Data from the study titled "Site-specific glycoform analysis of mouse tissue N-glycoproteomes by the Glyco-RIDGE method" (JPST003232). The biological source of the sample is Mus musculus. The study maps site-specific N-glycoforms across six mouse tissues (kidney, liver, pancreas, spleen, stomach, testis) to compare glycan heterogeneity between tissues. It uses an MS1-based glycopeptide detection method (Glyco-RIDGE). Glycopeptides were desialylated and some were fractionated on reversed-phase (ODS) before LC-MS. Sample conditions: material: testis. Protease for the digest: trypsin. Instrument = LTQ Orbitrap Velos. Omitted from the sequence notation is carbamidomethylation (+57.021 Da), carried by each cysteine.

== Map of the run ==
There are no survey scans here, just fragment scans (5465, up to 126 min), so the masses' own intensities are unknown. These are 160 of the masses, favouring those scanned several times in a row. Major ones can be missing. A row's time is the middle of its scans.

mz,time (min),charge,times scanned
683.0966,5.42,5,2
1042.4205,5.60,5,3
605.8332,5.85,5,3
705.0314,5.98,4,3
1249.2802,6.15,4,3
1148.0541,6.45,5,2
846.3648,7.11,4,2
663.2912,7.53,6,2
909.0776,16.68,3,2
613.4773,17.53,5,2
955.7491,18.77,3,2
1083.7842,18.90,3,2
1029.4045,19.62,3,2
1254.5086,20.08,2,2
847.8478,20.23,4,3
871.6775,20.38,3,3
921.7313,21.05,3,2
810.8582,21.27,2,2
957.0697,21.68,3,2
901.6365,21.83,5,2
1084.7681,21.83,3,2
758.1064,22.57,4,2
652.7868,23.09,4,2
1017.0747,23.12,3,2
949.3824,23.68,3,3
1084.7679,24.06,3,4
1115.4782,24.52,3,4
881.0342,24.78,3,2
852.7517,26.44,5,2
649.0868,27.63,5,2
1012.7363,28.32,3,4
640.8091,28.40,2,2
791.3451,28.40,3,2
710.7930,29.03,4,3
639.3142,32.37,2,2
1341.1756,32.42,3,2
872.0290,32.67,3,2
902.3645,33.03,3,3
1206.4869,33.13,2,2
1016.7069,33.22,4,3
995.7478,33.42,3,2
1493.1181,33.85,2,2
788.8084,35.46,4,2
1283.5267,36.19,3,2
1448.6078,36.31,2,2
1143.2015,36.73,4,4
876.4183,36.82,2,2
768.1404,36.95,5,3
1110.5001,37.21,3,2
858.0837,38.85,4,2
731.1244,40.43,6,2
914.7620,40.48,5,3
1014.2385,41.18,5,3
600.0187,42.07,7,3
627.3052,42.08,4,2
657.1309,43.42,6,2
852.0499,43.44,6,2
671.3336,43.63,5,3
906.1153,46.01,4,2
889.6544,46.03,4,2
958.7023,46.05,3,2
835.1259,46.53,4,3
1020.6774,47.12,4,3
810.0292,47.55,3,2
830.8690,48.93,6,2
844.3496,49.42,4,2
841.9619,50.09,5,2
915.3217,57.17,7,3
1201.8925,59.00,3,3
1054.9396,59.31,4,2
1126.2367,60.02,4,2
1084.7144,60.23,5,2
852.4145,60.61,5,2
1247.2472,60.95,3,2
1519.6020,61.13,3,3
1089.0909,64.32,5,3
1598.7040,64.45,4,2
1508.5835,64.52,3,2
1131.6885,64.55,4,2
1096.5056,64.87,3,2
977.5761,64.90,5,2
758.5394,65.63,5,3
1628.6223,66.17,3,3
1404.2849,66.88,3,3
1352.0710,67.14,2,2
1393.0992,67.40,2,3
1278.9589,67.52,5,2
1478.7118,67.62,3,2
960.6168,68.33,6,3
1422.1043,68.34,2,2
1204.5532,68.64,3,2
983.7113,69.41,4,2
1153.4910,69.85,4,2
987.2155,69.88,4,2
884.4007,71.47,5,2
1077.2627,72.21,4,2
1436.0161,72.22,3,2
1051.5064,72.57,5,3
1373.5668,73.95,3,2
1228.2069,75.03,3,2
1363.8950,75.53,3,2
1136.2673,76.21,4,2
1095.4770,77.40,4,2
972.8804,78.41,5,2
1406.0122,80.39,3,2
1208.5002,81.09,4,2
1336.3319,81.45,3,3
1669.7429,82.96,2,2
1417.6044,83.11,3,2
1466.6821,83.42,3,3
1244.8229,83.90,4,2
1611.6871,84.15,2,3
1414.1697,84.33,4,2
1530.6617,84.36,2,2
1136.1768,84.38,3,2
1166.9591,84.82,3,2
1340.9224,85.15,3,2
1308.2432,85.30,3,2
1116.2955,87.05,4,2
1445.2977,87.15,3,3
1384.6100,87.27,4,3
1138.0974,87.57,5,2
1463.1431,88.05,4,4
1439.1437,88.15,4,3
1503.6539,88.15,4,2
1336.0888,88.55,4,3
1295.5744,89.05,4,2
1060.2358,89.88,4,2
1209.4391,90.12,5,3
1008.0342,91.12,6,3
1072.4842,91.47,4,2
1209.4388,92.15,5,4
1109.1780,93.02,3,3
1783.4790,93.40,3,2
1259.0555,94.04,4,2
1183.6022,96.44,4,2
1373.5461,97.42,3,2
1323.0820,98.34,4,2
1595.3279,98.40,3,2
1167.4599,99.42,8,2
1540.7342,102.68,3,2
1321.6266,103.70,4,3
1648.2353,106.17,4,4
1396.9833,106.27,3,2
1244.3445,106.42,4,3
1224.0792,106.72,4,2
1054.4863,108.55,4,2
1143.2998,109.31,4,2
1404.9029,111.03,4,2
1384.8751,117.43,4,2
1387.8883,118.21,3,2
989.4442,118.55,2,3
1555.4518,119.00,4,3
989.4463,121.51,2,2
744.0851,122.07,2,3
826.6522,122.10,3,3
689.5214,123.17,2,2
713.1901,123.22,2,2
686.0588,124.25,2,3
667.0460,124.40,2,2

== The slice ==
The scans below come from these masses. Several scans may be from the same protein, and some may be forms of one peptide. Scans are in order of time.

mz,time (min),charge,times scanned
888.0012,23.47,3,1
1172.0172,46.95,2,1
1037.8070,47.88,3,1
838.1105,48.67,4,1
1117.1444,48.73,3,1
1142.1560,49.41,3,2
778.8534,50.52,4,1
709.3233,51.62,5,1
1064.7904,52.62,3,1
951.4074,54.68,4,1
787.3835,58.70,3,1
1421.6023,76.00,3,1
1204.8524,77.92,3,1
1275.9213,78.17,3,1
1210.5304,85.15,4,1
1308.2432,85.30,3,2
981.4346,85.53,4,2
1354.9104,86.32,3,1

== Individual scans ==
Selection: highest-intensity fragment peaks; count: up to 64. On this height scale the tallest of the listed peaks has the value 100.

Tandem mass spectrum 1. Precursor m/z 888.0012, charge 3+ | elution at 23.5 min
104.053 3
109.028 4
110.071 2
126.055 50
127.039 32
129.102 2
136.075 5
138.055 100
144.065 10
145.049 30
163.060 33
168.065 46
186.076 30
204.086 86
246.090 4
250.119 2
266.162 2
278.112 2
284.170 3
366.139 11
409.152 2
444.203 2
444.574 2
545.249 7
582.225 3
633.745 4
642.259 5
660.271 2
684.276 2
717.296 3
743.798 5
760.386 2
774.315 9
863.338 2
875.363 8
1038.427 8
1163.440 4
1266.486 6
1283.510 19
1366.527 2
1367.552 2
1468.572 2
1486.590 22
Sequence: MN[+1378.4757]YTGGDTCHK, probability 90%
Fragment assignments: ox HexNAc fragment = 138.055 | ox HexNAc = 204.086 | ox HexNAc-2H2O = 168.065 | ox HexNAc-H2O = 186.076 | Y1 = 1486.590 | Y0 = 1283.510 | ox HexHexNAc = 366.139 | ox HexNAc fragment = 144.065 | y7 = 774.315 | y8 = 875.363 | y9 = 1038.427 | y4 = 545.249 | Y1^2+ = 743.798 | immonium Y = 136.075 | y5-18 = 642.259 | b2 = 246.090 | immonium M = 104.053 | y2 = 284.170 | y6 = 717.296 | internal NY-28 = 250.119 | y3 = 444.203 | y1-18 = 129.102 | b3 = 409.152 | immonium H = 110.071 | y2-18 = 266.162 | internal NY = 278.112 | y5 = 660.271

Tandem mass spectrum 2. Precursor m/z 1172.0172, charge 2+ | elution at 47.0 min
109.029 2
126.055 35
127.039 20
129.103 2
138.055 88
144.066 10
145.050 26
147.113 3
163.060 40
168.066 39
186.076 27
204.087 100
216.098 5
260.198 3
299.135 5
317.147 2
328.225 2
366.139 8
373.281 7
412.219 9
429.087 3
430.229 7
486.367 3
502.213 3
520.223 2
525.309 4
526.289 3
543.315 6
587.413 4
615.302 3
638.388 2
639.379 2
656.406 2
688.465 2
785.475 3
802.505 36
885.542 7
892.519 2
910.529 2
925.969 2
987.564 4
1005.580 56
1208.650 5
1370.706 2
Sequence: N[+1540.5285]TTILLK, probability 90%
Fragment assignments: ox HexNAc = 204.087 | ox HexNAc fragment = 138.055 | Y1 = 1005.580 | ox HexNAc-2H2O = 168.066 | Y0 = 802.505 | ox HexNAc-H2O = 186.076 | ox HexNAc fragment = 144.066 | b4-18 = 412.219 | ox HexHexNAc = 366.139 | y3 = 373.281 | b4 = 430.229 | b5 = 543.315 | b3-18 = 299.135 | b2 = 216.098 | Y2 = 1208.650 | y5 = 587.413 | b5-18 = 525.309 | y4 = 486.367 | y1 = 147.113 | y2 = 260.198 | b5-17 = 526.289 | b3 = 317.147 | internal TIL = 328.225 | b6-18 = 638.388 | y6 = 688.465 | b6 = 656.406 | b6-17 = 639.379 | y1-18 = 129.103 | Y3 = 1370.706

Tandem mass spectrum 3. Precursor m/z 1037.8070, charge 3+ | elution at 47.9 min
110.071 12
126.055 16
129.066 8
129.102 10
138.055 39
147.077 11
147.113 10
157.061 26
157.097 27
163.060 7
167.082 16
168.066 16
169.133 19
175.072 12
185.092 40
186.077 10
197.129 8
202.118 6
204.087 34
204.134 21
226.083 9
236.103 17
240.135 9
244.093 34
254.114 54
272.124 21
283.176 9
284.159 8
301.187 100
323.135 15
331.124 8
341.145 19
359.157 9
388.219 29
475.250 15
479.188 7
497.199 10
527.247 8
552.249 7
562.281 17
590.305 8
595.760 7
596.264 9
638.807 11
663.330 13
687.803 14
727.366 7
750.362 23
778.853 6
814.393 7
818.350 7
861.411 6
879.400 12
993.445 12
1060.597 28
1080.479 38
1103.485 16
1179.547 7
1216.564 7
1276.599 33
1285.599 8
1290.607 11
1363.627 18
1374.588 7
Sequence: SSSPSSPAAVNHHSSSDISPVSNESTSSSPGK, probability 99%
Fragment assignments: y3 = 301.187 | internal SSP-18 = 254.114 | internal SP = 185.092 | y11 = 1080.479 | b3-18 = 244.093 | y13 = 1276.599 | y4 = 388.219 | internal SP-28 = 157.097 | b2-18 = 157.061 | y8 = 750.362 | y2 = 204.134 | internal SSP = 272.124 | b4-18 = 341.145 | internal PV-28 = 169.133 | y14 = 1363.627 | y6 = 562.281 | internal SP-18 = 167.082 | y5 = 475.250 | y7 = 663.330 | b2 = 175.072 | y9 = 879.400 | immonium H = 110.071 | y10 = 993.445 | y13^2+ = 638.807 | a2 = 147.077 | y1-18 = 129.102 | y1 = 147.113 | internal PAA = 240.135 | b4 = 359.157 | y3-18 = 283.176 | internal PV = 197.129 | y3-17 = 284.159 | internal SNE = 331.124 | internal PVSNE = 527.247 | internal PAAVNH = 590.305 | y12 = 1179.547 | b17^2+ = 818.350

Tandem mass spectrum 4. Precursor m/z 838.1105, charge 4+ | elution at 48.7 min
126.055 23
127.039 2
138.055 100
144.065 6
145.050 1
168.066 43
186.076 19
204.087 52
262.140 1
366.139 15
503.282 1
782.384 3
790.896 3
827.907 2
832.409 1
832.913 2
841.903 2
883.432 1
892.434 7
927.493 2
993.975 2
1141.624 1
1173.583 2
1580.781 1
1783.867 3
Sequence: MGNHTLSSHLQIDK carrying about 1769 Da of N-glycan of unsettled composition, probability 90%
Fragment assignments: ox HexNAc fragment = 138.055 | ox HexNAc = 204.087 | ox HexNAc-2H2O = 168.066 | ox HexNAc-H2O = 186.076 | ox HexHexNAc = 366.139 | Y1^2+ = 892.434 | ox HexNAc fragment = 144.065 | Y1 = 1783.867 | Y0^2+ = 790.896 | Y2^2+ = 993.975 | y8 = 927.493 | Y0 = 1580.781 | y4 = 503.282 | y10 = 1141.624 | y2 = 262.140

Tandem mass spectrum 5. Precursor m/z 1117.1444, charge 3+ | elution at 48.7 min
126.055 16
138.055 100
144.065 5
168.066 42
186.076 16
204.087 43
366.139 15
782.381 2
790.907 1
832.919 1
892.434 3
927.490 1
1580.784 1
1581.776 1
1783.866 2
Sequence: unidentified

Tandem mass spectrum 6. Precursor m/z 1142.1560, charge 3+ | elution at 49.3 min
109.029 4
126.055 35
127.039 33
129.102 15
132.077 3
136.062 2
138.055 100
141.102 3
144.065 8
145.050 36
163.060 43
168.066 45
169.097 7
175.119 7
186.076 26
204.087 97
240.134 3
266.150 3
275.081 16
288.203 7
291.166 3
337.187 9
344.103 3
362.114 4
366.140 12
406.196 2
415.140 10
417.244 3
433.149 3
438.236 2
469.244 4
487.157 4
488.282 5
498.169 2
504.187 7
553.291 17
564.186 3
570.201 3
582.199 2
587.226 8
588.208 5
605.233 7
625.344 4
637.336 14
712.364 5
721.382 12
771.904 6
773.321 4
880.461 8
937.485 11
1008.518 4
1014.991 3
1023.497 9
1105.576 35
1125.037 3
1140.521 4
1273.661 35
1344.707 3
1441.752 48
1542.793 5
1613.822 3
Sequence: N[+1378.4757]CSAATPAPAPAGPASHAELR, probability 90%
Fragment assignments: ox HexNAc fragment = 138.055 | ox HexNAc = 204.087 | y15 = 1441.752 | ox HexNAc-2H2O = 168.066 | y13 = 1273.661 | y11 = 1105.576 | ox HexNAc-H2O = 186.076 | y11^2+ = 553.291 | b2 = 275.081 | y13^2+ = 637.336 | y15^2+ = 721.382 | ox HexHexNAc = 366.140 | y9 = 937.485 | b4-18 = 415.140 | Y0^2+ = 1023.497 | internal PAPA = 337.187 | ox HexNAc fragment = 144.065 | b6-18 = 587.226 | y8 = 880.461 | b6 = 605.233 | b5 = 504.187 | y1 = 175.119 | y2 = 288.203 | internal PA = 169.097 | y16^2+ = 771.904 | y16 = 1542.793 | b6-17 = 588.208 | y6 = 712.364 | y4 = 488.282 | b5-17 = 487.157 | b3 = 362.114 | y10 = 1008.518 | y5 = 625.344 | b8 = 773.321 | y9^2+ = 469.244 | y14 = 1344.707 | b3-18 = 344.103 | b4 = 433.149 | internal PA-28 = 141.102 | Y1^2+ = 1125.037 | y3 = 417.244 | y17 = 1613.822 | internal PAP = 266.150 | internal APA = 240.134

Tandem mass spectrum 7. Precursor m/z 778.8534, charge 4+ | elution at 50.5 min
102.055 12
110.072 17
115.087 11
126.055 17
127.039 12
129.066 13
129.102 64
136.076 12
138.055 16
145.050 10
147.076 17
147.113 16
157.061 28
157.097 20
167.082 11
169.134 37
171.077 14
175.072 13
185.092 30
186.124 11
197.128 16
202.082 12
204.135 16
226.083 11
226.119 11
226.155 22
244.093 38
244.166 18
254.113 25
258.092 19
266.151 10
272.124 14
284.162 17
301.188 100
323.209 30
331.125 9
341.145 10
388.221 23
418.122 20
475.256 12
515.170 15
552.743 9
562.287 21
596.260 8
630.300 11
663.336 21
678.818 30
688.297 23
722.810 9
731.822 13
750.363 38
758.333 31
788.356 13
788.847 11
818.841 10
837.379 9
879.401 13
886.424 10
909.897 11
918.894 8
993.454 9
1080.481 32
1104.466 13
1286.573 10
Against scan 3, this peptide measures about 0.99 Da heavier. Recurring here: that scan's y4, y5, y6, y7, y8, y9, y10 and y11. Moved by the same mass, divided by the ion's charge: scan 3's b17^2+ to 818.841.
Sequence: SSSPSSPAAVN[+0.9840]HHSSSDISPVSNESTSSSPGK, probability 65%
Fragment assignments: y3 = 301.188 | y1-18 = 129.102 | y8 = 750.363 | b3-18 = 244.093 | internal PV-28 = 169.134 | y11 = 1080.481 | internal SP = 185.092 | b2-18 = 157.061 | internal SSP-18 = 254.113 | y4 = 388.221 | y7 = 663.336 | y6 = 562.287 | internal SP-28 = 157.097 | a2 = 147.076 | immonium H = 110.072 | y3-17 = 284.162 | y1 = 147.113 | internal PV = 197.128 | y2 = 204.135 | internal SSP = 272.124 | y9 = 879.401 | b24^3+ = 788.356 | b2 = 175.072 | y5 = 475.256 | immonium E = 102.055 | internal SN = 202.082 | b19-18^2+ = 909.897 | internal SP-18 = 167.082 | y13-17^2+ = 630.300 | y2-18 = 186.124 | b17^2+ = 818.841 | b4-18 = 341.145 | internal SNE = 331.125 | y10 = 993.454 | b19^2+ = 918.894

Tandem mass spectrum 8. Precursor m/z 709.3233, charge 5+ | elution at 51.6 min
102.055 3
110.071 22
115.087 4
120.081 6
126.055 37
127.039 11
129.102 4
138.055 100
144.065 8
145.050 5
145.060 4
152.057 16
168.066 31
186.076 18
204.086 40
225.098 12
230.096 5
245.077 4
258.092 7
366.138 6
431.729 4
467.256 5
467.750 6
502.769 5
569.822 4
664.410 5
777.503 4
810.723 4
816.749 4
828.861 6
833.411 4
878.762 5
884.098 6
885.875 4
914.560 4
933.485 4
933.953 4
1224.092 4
Sequence: HSIEHFNN[+1095.3966]NTDHSHLFTLRK, probability 90%
Fragment assignments: ox HexNAc fragment = 138.055 | ox HexNAc = 204.086 | ox HexNAc-2H2O = 168.066 | immonium H = 110.071 | ox HexNAc-H2O = 186.076 | b2 = 225.098 | ox HexNAc fragment = 144.065 | immonium F = 120.081 | ox HexHexNAc = 366.138 | Y1^3+ = 884.098 | y5 = 664.410 | y1-18 = 129.102 | y7 = 914.560 | y6 = 777.503 | y9^2+ = 569.822 | Y0^2+ = 1224.092 | immonium E = 102.055

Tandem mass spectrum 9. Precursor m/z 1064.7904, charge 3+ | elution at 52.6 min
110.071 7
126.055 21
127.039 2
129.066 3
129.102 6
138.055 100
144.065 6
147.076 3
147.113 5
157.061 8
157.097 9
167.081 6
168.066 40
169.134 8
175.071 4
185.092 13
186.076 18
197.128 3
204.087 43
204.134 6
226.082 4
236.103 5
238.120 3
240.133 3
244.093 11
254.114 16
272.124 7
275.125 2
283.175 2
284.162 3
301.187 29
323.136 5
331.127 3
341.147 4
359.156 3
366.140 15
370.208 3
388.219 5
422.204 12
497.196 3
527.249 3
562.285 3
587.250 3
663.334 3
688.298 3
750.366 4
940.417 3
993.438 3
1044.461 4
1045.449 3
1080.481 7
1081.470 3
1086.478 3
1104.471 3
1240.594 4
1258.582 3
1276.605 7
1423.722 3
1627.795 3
Against scan 3, the neutral mass is about 80.95 Da heavier. The peaks in common include scan 3's y2, y3, y4, y6, y7, y8, y11 and y13.
Sequence: SSSPS[+79.9663]SPAAVN[+0.9840]HHSSSDISPVSNESTSSSPGK, probability 65%; alternatively SSSPSSPAAVNHHSSSDIS[+79.9663]PVSNESTSSSPGK isolated at M+1, probability 15%
Fragment assignments (top candidate): y3 = 301.187 | internal SSP-18 = 254.114 | b3-18 = 244.093 | b2-18 = 157.061 | y13 = 1276.605 | immonium H = 110.071 | y11 = 1080.481 | internal SSP = 272.124 | y1-18 = 129.102 | y2 = 204.134 | y4 = 388.219 | y1 = 147.113 | b4-18 = 341.147 | b2 = 175.071 | y8 = 750.366 | internal PVSNE = 527.249 | b4 = 359.156 | y3-17 = 284.162 | a2 = 147.076 | internal PAA = 240.133 | y6 = 562.285 | y13-18 = 1258.582 | internal SNE = 331.127 | y4-18 = 370.208 | y7 = 663.334 | y3-18 = 283.175

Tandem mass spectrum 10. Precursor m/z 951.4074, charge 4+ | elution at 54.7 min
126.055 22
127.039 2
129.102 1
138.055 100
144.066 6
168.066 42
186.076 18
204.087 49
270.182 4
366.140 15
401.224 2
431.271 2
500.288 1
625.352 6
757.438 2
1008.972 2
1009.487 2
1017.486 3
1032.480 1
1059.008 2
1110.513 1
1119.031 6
Sequence: GVLMVGNETTYEDGHGARK with an N-glycan of about 1769 Da, composition not settled, probability 90%
Fragment assignments: ox HexNAc fragment = 138.055 | ox HexNAc = 204.087 | ox HexNAc-2H2O = 168.066 | ox HexNAc-H2O = 186.076 | ox HexHexNAc = 366.140 | Y1^2+ = 1119.031 | ox HexNAc fragment = 144.066 | y6 = 625.352 | b3 = 270.182 | Y0^2+ = 1017.486 | b4 = 401.224 | y4 = 431.271 | a2 = 129.102 | b5 = 500.288 | y9 = 1032.480

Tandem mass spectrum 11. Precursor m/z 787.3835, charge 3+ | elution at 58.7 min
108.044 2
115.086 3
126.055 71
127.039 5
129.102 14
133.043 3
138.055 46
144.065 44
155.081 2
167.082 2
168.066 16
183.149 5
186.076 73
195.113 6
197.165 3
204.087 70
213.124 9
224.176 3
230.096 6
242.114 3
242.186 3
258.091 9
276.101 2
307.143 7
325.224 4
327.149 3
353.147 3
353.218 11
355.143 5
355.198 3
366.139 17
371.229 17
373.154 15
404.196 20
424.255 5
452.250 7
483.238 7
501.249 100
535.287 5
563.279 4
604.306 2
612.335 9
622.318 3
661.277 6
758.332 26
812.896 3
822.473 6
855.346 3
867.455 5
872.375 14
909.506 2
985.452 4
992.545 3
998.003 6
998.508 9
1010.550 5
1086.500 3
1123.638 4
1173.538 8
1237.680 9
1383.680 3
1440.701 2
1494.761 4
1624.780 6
Sequence: KLEPSGPISTINPCPPCK, carrying O-linked sugar of composition HexNAc1Hex1 (+365.132 Da) at an undetermined site, probability 90%
Fragment assignments: y4 = 501.249 | ox HexNAc-H2O = 186.076 | ox HexNAc = 204.087 | ox HexNAc fragment = 138.055 | ox HexNAc fragment = 144.065 | y6 = 758.332 | y3 = 404.196 | ox HexHexNAc = 366.139 | b3 = 371.229 | ox HexNAc-2H2O = 168.066 | y7 = 872.375 | y1-18 = 129.102 | b3-18 = 353.218 | b12 = 1237.680 | internal PC = 258.091 | b6 = 612.335 | Y0^2+ iso1 = 998.508 | y10 = 1173.538 | internal PSGPI = 452.250 | y4-18 = 483.238 | y2 = 307.143 | Y0^2+ = 998.003 | internal PP = 195.113 | internal PC-28 = 230.096 | b8 = 822.473 | y5 = 661.277 | y15 = 1624.780 | internal PCP = 355.143 | b10 = 1010.550 | b14 = 1494.761 | b11 = 1123.638 | y8 = 985.452 | y9 = 1086.500 | y15^2+ = 812.896 | internal PSG = 242.114 | b2 = 242.186 | y7-17 = 855.346 | b7^2+ = 355.198 | immonium C(cam) = 133.043 | b10-18 = 992.545 | b2-18 = 224.176 | y12 = 1383.680 | y13 = 1440.701 | b9 = 909.506 | internal GP = 155.081

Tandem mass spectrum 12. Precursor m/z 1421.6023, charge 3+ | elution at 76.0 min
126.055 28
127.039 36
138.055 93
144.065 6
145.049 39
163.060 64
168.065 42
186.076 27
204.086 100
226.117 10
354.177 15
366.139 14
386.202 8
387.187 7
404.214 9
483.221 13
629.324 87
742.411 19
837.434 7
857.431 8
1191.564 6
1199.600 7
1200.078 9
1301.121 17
Sequence: YRAEFAVAN[+1864.6342]DTGFVDIPQQEK, probability 90%
Fragment assignments: ox HexNAc = 204.086 | ox HexNAc fragment = 138.055 | y5 = 629.324 | ox HexNAc-2H2O = 168.065 | ox HexNAc-H2O = 186.076 | y6 = 742.411 | Y1^2+ = 1301.121 | internal PQQ = 354.177 | ox HexHexNAc = 366.139 | internal PQQE = 483.221 | internal PQ = 226.117 | y3 = 404.214 | y3-18 = 386.202 | y7 = 857.431 | b7 = 837.434 | y3-17 = 387.187 | Y0^2+ = 1199.600 | ox HexNAc fragment = 144.065

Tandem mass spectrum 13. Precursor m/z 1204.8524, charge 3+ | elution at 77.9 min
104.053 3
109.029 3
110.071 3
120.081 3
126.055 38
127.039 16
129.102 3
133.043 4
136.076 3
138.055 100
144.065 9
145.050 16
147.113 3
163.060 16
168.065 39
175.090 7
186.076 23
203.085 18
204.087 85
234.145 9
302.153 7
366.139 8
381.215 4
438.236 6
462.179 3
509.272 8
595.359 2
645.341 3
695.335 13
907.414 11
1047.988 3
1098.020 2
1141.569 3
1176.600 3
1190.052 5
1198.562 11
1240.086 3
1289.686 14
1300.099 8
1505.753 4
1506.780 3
Sequence: MAVCTDN[+1216.4229]VTDLRIPDGEAGFSK, probability 90%
Fragment assignments: ox HexNAc fragment = 138.055 | ox HexNAc = 204.087 | ox HexNAc-2H2O = 168.065 | ox HexNAc-H2O = 186.076 | b2 = 203.085 | y12 = 1289.686 | y7 = 695.335 | y9 = 907.414 | Y0^2+ = 1198.562 | y2 = 234.145 | ox HexNAc fragment = 144.065 | y5 = 509.272 | ox HexHexNAc = 366.139 | Y1^2+ = 1300.099 | a2 = 175.090 | b3 = 302.153 | y4 = 438.236 | y14 = 1505.753 | y3 = 381.215 | immonium C(cam) = 133.043 | immonium F = 120.081 | y1-18 = 129.102 | y19^2+ = 1047.988 | y12^2+ = 645.341 | y1 = 147.113 | b4 = 462.179 | immonium M = 104.053 | y11 = 1176.600

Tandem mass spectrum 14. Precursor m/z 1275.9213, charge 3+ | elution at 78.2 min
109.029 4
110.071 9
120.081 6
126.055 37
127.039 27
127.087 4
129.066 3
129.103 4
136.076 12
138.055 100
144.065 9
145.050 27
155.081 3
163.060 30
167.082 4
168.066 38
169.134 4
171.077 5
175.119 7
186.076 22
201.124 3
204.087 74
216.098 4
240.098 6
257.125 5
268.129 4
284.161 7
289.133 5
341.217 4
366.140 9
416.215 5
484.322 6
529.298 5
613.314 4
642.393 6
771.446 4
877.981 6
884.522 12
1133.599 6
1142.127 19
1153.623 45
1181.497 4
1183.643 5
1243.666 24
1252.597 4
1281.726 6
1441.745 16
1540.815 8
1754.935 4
Sequence: ISTN[+1540.5285]ITLVCKPGDLESAPVLR isolated at M+2, probability 90%
Fragment assignments: ox HexNAc fragment = 138.055 | ox HexNAc = 204.087 | y11 = 1153.623 | ox HexNAc-2H2O = 168.066 | Y1^2+ = 1243.666 | ox HexNAc-H2O = 186.076 | Y0^2+ = 1142.127 | y13 = 1441.745 | y8 = 884.522 | ox HexNAc fragment = 144.065 | ox HexHexNAc = 366.140 | y14 = 1540.815 | b3-18 = 284.161 | y1 = 175.119 | y4 = 484.322 | y6 = 642.393 | y16^2+ = 877.981 | y12 = 1281.726 | b4 = 416.215 | b5 = 529.298 | internal CK = 289.133 | y16 = 1754.935 | internal PG-28 = 127.087 | internal TN = 216.098 | b6-17 = 613.314 | y7 = 771.446 | internal PG = 155.081 | b2 = 201.124

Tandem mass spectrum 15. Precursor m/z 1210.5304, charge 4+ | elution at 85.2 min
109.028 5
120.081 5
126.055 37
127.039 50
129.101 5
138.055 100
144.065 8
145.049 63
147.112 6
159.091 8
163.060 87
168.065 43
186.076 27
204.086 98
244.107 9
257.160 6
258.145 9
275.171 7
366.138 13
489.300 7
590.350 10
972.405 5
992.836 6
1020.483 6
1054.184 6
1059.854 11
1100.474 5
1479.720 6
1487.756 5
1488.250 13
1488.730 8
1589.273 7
Sequence: WGLSDEHFQPRPEAVQFFN[+1864.6342]VTTLQK, probability 90%
Fragment assignments: ox HexNAc fragment = 138.055 | ox HexNAc = 204.086 | ox HexNAc-2H2O = 168.065 | ox HexNAc-H2O = 186.076 | ox HexHexNAc = 366.138 | Y0^2+ iso1 = 1488.250 | Y1^3+ = 1059.854 | y5 = 590.350 | b2 = 244.107 | y2-17 = 258.145 | ox HexNAc fragment = 144.065 | immonium W = 159.091 | Y1^2+ = 1589.273 | y4 = 489.300 | y2 = 275.171 | y1 = 147.112 | y2-18 = 257.160 | immonium F = 120.081 | Y0^2+ = 1487.756 | y1-18 = 129.101 | b9 = 1100.474

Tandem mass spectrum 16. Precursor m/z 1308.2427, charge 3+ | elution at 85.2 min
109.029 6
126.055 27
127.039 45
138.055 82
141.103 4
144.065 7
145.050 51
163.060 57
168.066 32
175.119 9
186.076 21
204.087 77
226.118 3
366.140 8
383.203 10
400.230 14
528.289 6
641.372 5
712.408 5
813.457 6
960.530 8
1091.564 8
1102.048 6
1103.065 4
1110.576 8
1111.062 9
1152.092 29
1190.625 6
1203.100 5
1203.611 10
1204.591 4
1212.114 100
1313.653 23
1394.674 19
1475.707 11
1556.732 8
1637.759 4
Sequence: APPRN[+1702.5813]YSMIVMFTALQPQR, probability 90%
Fragment assignments: Y1^2+ = 1212.114 | ox HexNAc fragment = 138.055 | ox HexNAc = 204.087 | ox HexNAc-2H2O = 168.066 | Y2^2+ = 1313.653 | ox HexNAc-H2O = 186.076 | Y3^2+ = 1394.674 | y3 = 400.230 | Y4^2+ = 1475.707 | y3-17 = 383.203 | y1 = 175.119 | Y0^2+ = 1110.576 | ox HexHexNAc = 366.140 | y8 = 960.530 | y9 = 1091.564 | Y5^2+ = 1556.732 | ox HexNAc fragment = 144.065 | y4 = 528.289 | y10 = 1190.625 | y7 = 813.457 | y6 = 712.408 | y5 = 641.372 | a2 = 141.103 | internal QP = 226.118

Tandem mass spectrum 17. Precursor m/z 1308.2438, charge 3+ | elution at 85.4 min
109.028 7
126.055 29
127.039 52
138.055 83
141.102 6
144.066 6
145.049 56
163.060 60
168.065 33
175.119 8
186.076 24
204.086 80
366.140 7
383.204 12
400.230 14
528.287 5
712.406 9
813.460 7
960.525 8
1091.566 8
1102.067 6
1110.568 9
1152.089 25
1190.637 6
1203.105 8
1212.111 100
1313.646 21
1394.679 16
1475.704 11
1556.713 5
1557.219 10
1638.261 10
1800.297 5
Sequence: APPRN[+1702.5813]YSMIVMFTALQPQR, probability 90%
Fragment assignments: Y1^2+ = 1212.111 | ox HexNAc fragment = 138.055 | ox HexNAc = 204.086 | ox HexNAc-2H2O = 168.065 | ox HexNAc-H2O = 186.076 | Y2^2+ = 1313.646 | Y3^2+ = 1394.679 | y3 = 400.230 | y3-17 = 383.204 | Y4^2+ = 1475.704 | y6 = 712.406 | Y0^2+ = 1110.568 | y1 = 175.119 | y9 = 1091.566 | y8 = 960.525 | ox HexHexNAc = 366.140 | y7 = 813.460 | y10 = 1190.637 | ox HexNAc fragment = 144.066 | a2 = 141.102 | y4 = 528.287

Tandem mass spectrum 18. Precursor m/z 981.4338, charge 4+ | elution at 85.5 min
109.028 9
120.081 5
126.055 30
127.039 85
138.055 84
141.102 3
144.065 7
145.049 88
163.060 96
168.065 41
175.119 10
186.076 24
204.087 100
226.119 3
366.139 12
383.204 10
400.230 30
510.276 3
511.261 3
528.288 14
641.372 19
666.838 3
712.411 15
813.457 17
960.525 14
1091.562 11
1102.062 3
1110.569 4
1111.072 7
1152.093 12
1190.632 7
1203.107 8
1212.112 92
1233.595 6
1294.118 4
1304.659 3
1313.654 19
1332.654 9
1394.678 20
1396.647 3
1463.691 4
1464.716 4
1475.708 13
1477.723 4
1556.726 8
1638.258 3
Sequence: APPRN[+1702.5813]YSMIVMFTALQPQR, probability 90%
Fragment assignments: ox HexNAc = 204.087 | Y1^2+ = 1212.112 | ox HexNAc fragment = 138.055 | ox HexNAc-2H2O = 168.065 | y3 = 400.230 | ox HexNAc-H2O = 186.076 | Y3^2+ = 1394.678 | Y2^2+ = 1313.654 | y5 = 641.372 | y7 = 813.457 | y6 = 712.411 | y4 = 528.288 | y8 = 960.525 | Y4^2+ = 1475.708 | ox HexHexNAc = 366.139 | y9 = 1091.562 | y3-17 = 383.204 | y1 = 175.119 | Y5^2+ = 1556.726 | y10 = 1190.632 | ox HexNAc fragment = 144.065 | Y0^2+ iso1 = 1111.072 | immonium F = 120.081 | Y0^2+ = 1110.569 | y4-18 = 510.276 | y4-17 = 511.261 | internal QP = 226.119 | a2 = 141.102

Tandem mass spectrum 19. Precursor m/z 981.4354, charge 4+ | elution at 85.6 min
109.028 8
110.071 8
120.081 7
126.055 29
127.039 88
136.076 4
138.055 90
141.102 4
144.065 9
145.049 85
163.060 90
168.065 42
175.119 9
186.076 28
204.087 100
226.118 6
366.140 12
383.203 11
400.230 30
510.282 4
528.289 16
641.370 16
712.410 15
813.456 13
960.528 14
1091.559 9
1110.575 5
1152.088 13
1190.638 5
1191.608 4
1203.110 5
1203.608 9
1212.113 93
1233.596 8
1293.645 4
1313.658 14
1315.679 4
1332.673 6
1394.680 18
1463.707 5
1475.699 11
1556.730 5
Sequence: APPRN[+1702.5813]YSMIVMFTALQPQR, probability 90%
Fragment assignments: ox HexNAc = 204.087 | Y1^2+ = 1212.113 | ox HexNAc fragment = 138.055 | ox HexNAc-2H2O = 168.065 | y3 = 400.230 | ox HexNAc-H2O = 186.076 | Y3^2+ = 1394.680 | y5 = 641.370 | y4 = 528.289 | y6 = 712.410 | Y2^2+ = 1313.658 | y8 = 960.528 | y7 = 813.456 | ox HexHexNAc = 366.140 | Y4^2+ = 1475.699 | y3-17 = 383.203 | y1 = 175.119 | ox HexNAc fragment = 144.065 | y9 = 1091.559 | immonium F = 120.081 | internal QP = 226.118 | Y5^2+ = 1556.730 | Y0^2+ = 1110.575 | y10 = 1190.638 | a2 = 141.102 | y4-18 = 510.282 | immonium Y = 136.076

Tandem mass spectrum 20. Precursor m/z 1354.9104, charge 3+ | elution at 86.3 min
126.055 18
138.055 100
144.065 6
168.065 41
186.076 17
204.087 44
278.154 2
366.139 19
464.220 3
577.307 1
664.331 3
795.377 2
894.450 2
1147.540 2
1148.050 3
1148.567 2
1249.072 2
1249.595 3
Sequence: unknown

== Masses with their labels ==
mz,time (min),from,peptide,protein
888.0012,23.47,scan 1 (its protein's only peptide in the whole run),MN[+1378.4757]YTGGDTCHK,Igf2r (rests on one peptide)
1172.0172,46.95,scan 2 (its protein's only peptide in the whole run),N[+1540.5285]TTILLK,Tmem87a (rests on one peptide)
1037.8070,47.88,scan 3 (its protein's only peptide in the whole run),SSSPSSPAAVNHHSSSDISPVSNESTSSSPGK,Pex14 (rests on one peptide)
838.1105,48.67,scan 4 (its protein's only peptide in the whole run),MGNHTLSSHLQIDK plus an N-glycan near 1769 Da; its composition is open,Dkkl1 (rests on one peptide)
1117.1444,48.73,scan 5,no label,-
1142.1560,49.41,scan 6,N[+1378.4757]CSAATPAPAPAGPASHAELR,Crtap
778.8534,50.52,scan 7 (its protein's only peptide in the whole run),SSSPSSPAAVN[+0.9840]HHSSSDISPVSNESTSSSPGK (uncertain),"Pex14, if the peptide is right (rests on one peptide)"
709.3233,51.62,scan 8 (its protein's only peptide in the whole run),HSIEHFNN[+1095.3966]NTDHSHLFTLRK,Kng1 (rests on one peptide)
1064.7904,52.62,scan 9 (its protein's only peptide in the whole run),SSSPS[+79.9663]SPAAVN[+0.9840]HHSSSDISPVSNESTSSSPGK (uncertain),"Pex14, if the peptide is right (rests on one peptide)"
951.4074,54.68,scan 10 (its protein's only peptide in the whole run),"GVLMVGNETTYEDGHGARK, glycosylated (about 1769 Da of glycan, composition uncertain)",Slc44a2 (rests on one peptide)
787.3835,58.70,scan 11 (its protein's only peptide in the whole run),"KLEPSGPISTINPCPPCK, carrying O-linked sugar of composition HexNAc1Hex1 (+365.132 Da) at an undetermined site",Ighg2b (rests on one peptide)
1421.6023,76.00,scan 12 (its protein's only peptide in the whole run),YRAEFAVAN[+1864.6342]DTGFVDIPQQEK,Ctsl (rests on one peptide)
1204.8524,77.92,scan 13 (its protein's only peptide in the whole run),MAVCTDN[+1216.4229]VTDLRIPDGEAGFSK,Elapor1 (rests on one peptide)
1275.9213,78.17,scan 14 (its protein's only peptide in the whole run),ISTN[+1540.5285]ITLVCKPGDLESAPVLR isolated at M+2,Igf2r (rests on one peptide)
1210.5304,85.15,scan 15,WGLSDEHFQPRPEAVQFFN[+1864.6342]VTTLQK,Crtap
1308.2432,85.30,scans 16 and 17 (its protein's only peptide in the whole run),APPRN[+1702.5813]YSMIVMFTALQPQR,Tusc3 (rests on one peptide)
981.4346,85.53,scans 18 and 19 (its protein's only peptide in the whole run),APPRN[+1702.5813]YSMIVMFTALQPQR,Tusc3 (rests on one peptide)
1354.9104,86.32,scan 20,no label,-

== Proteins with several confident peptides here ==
- Scans 1 and 14: 2 peptides of Cation-independent mannose-6-phosphate receptor (Igf2r, Q07113). These scans cover residues 572-592 and 1304-1314 of its 2483 residues.
- Scans 6 and 15: 2 peptides of Cartilage-associated protein (Crtap, Q9CYD3). These scans cover residues 86-106 and 344-368 of its 400 residues.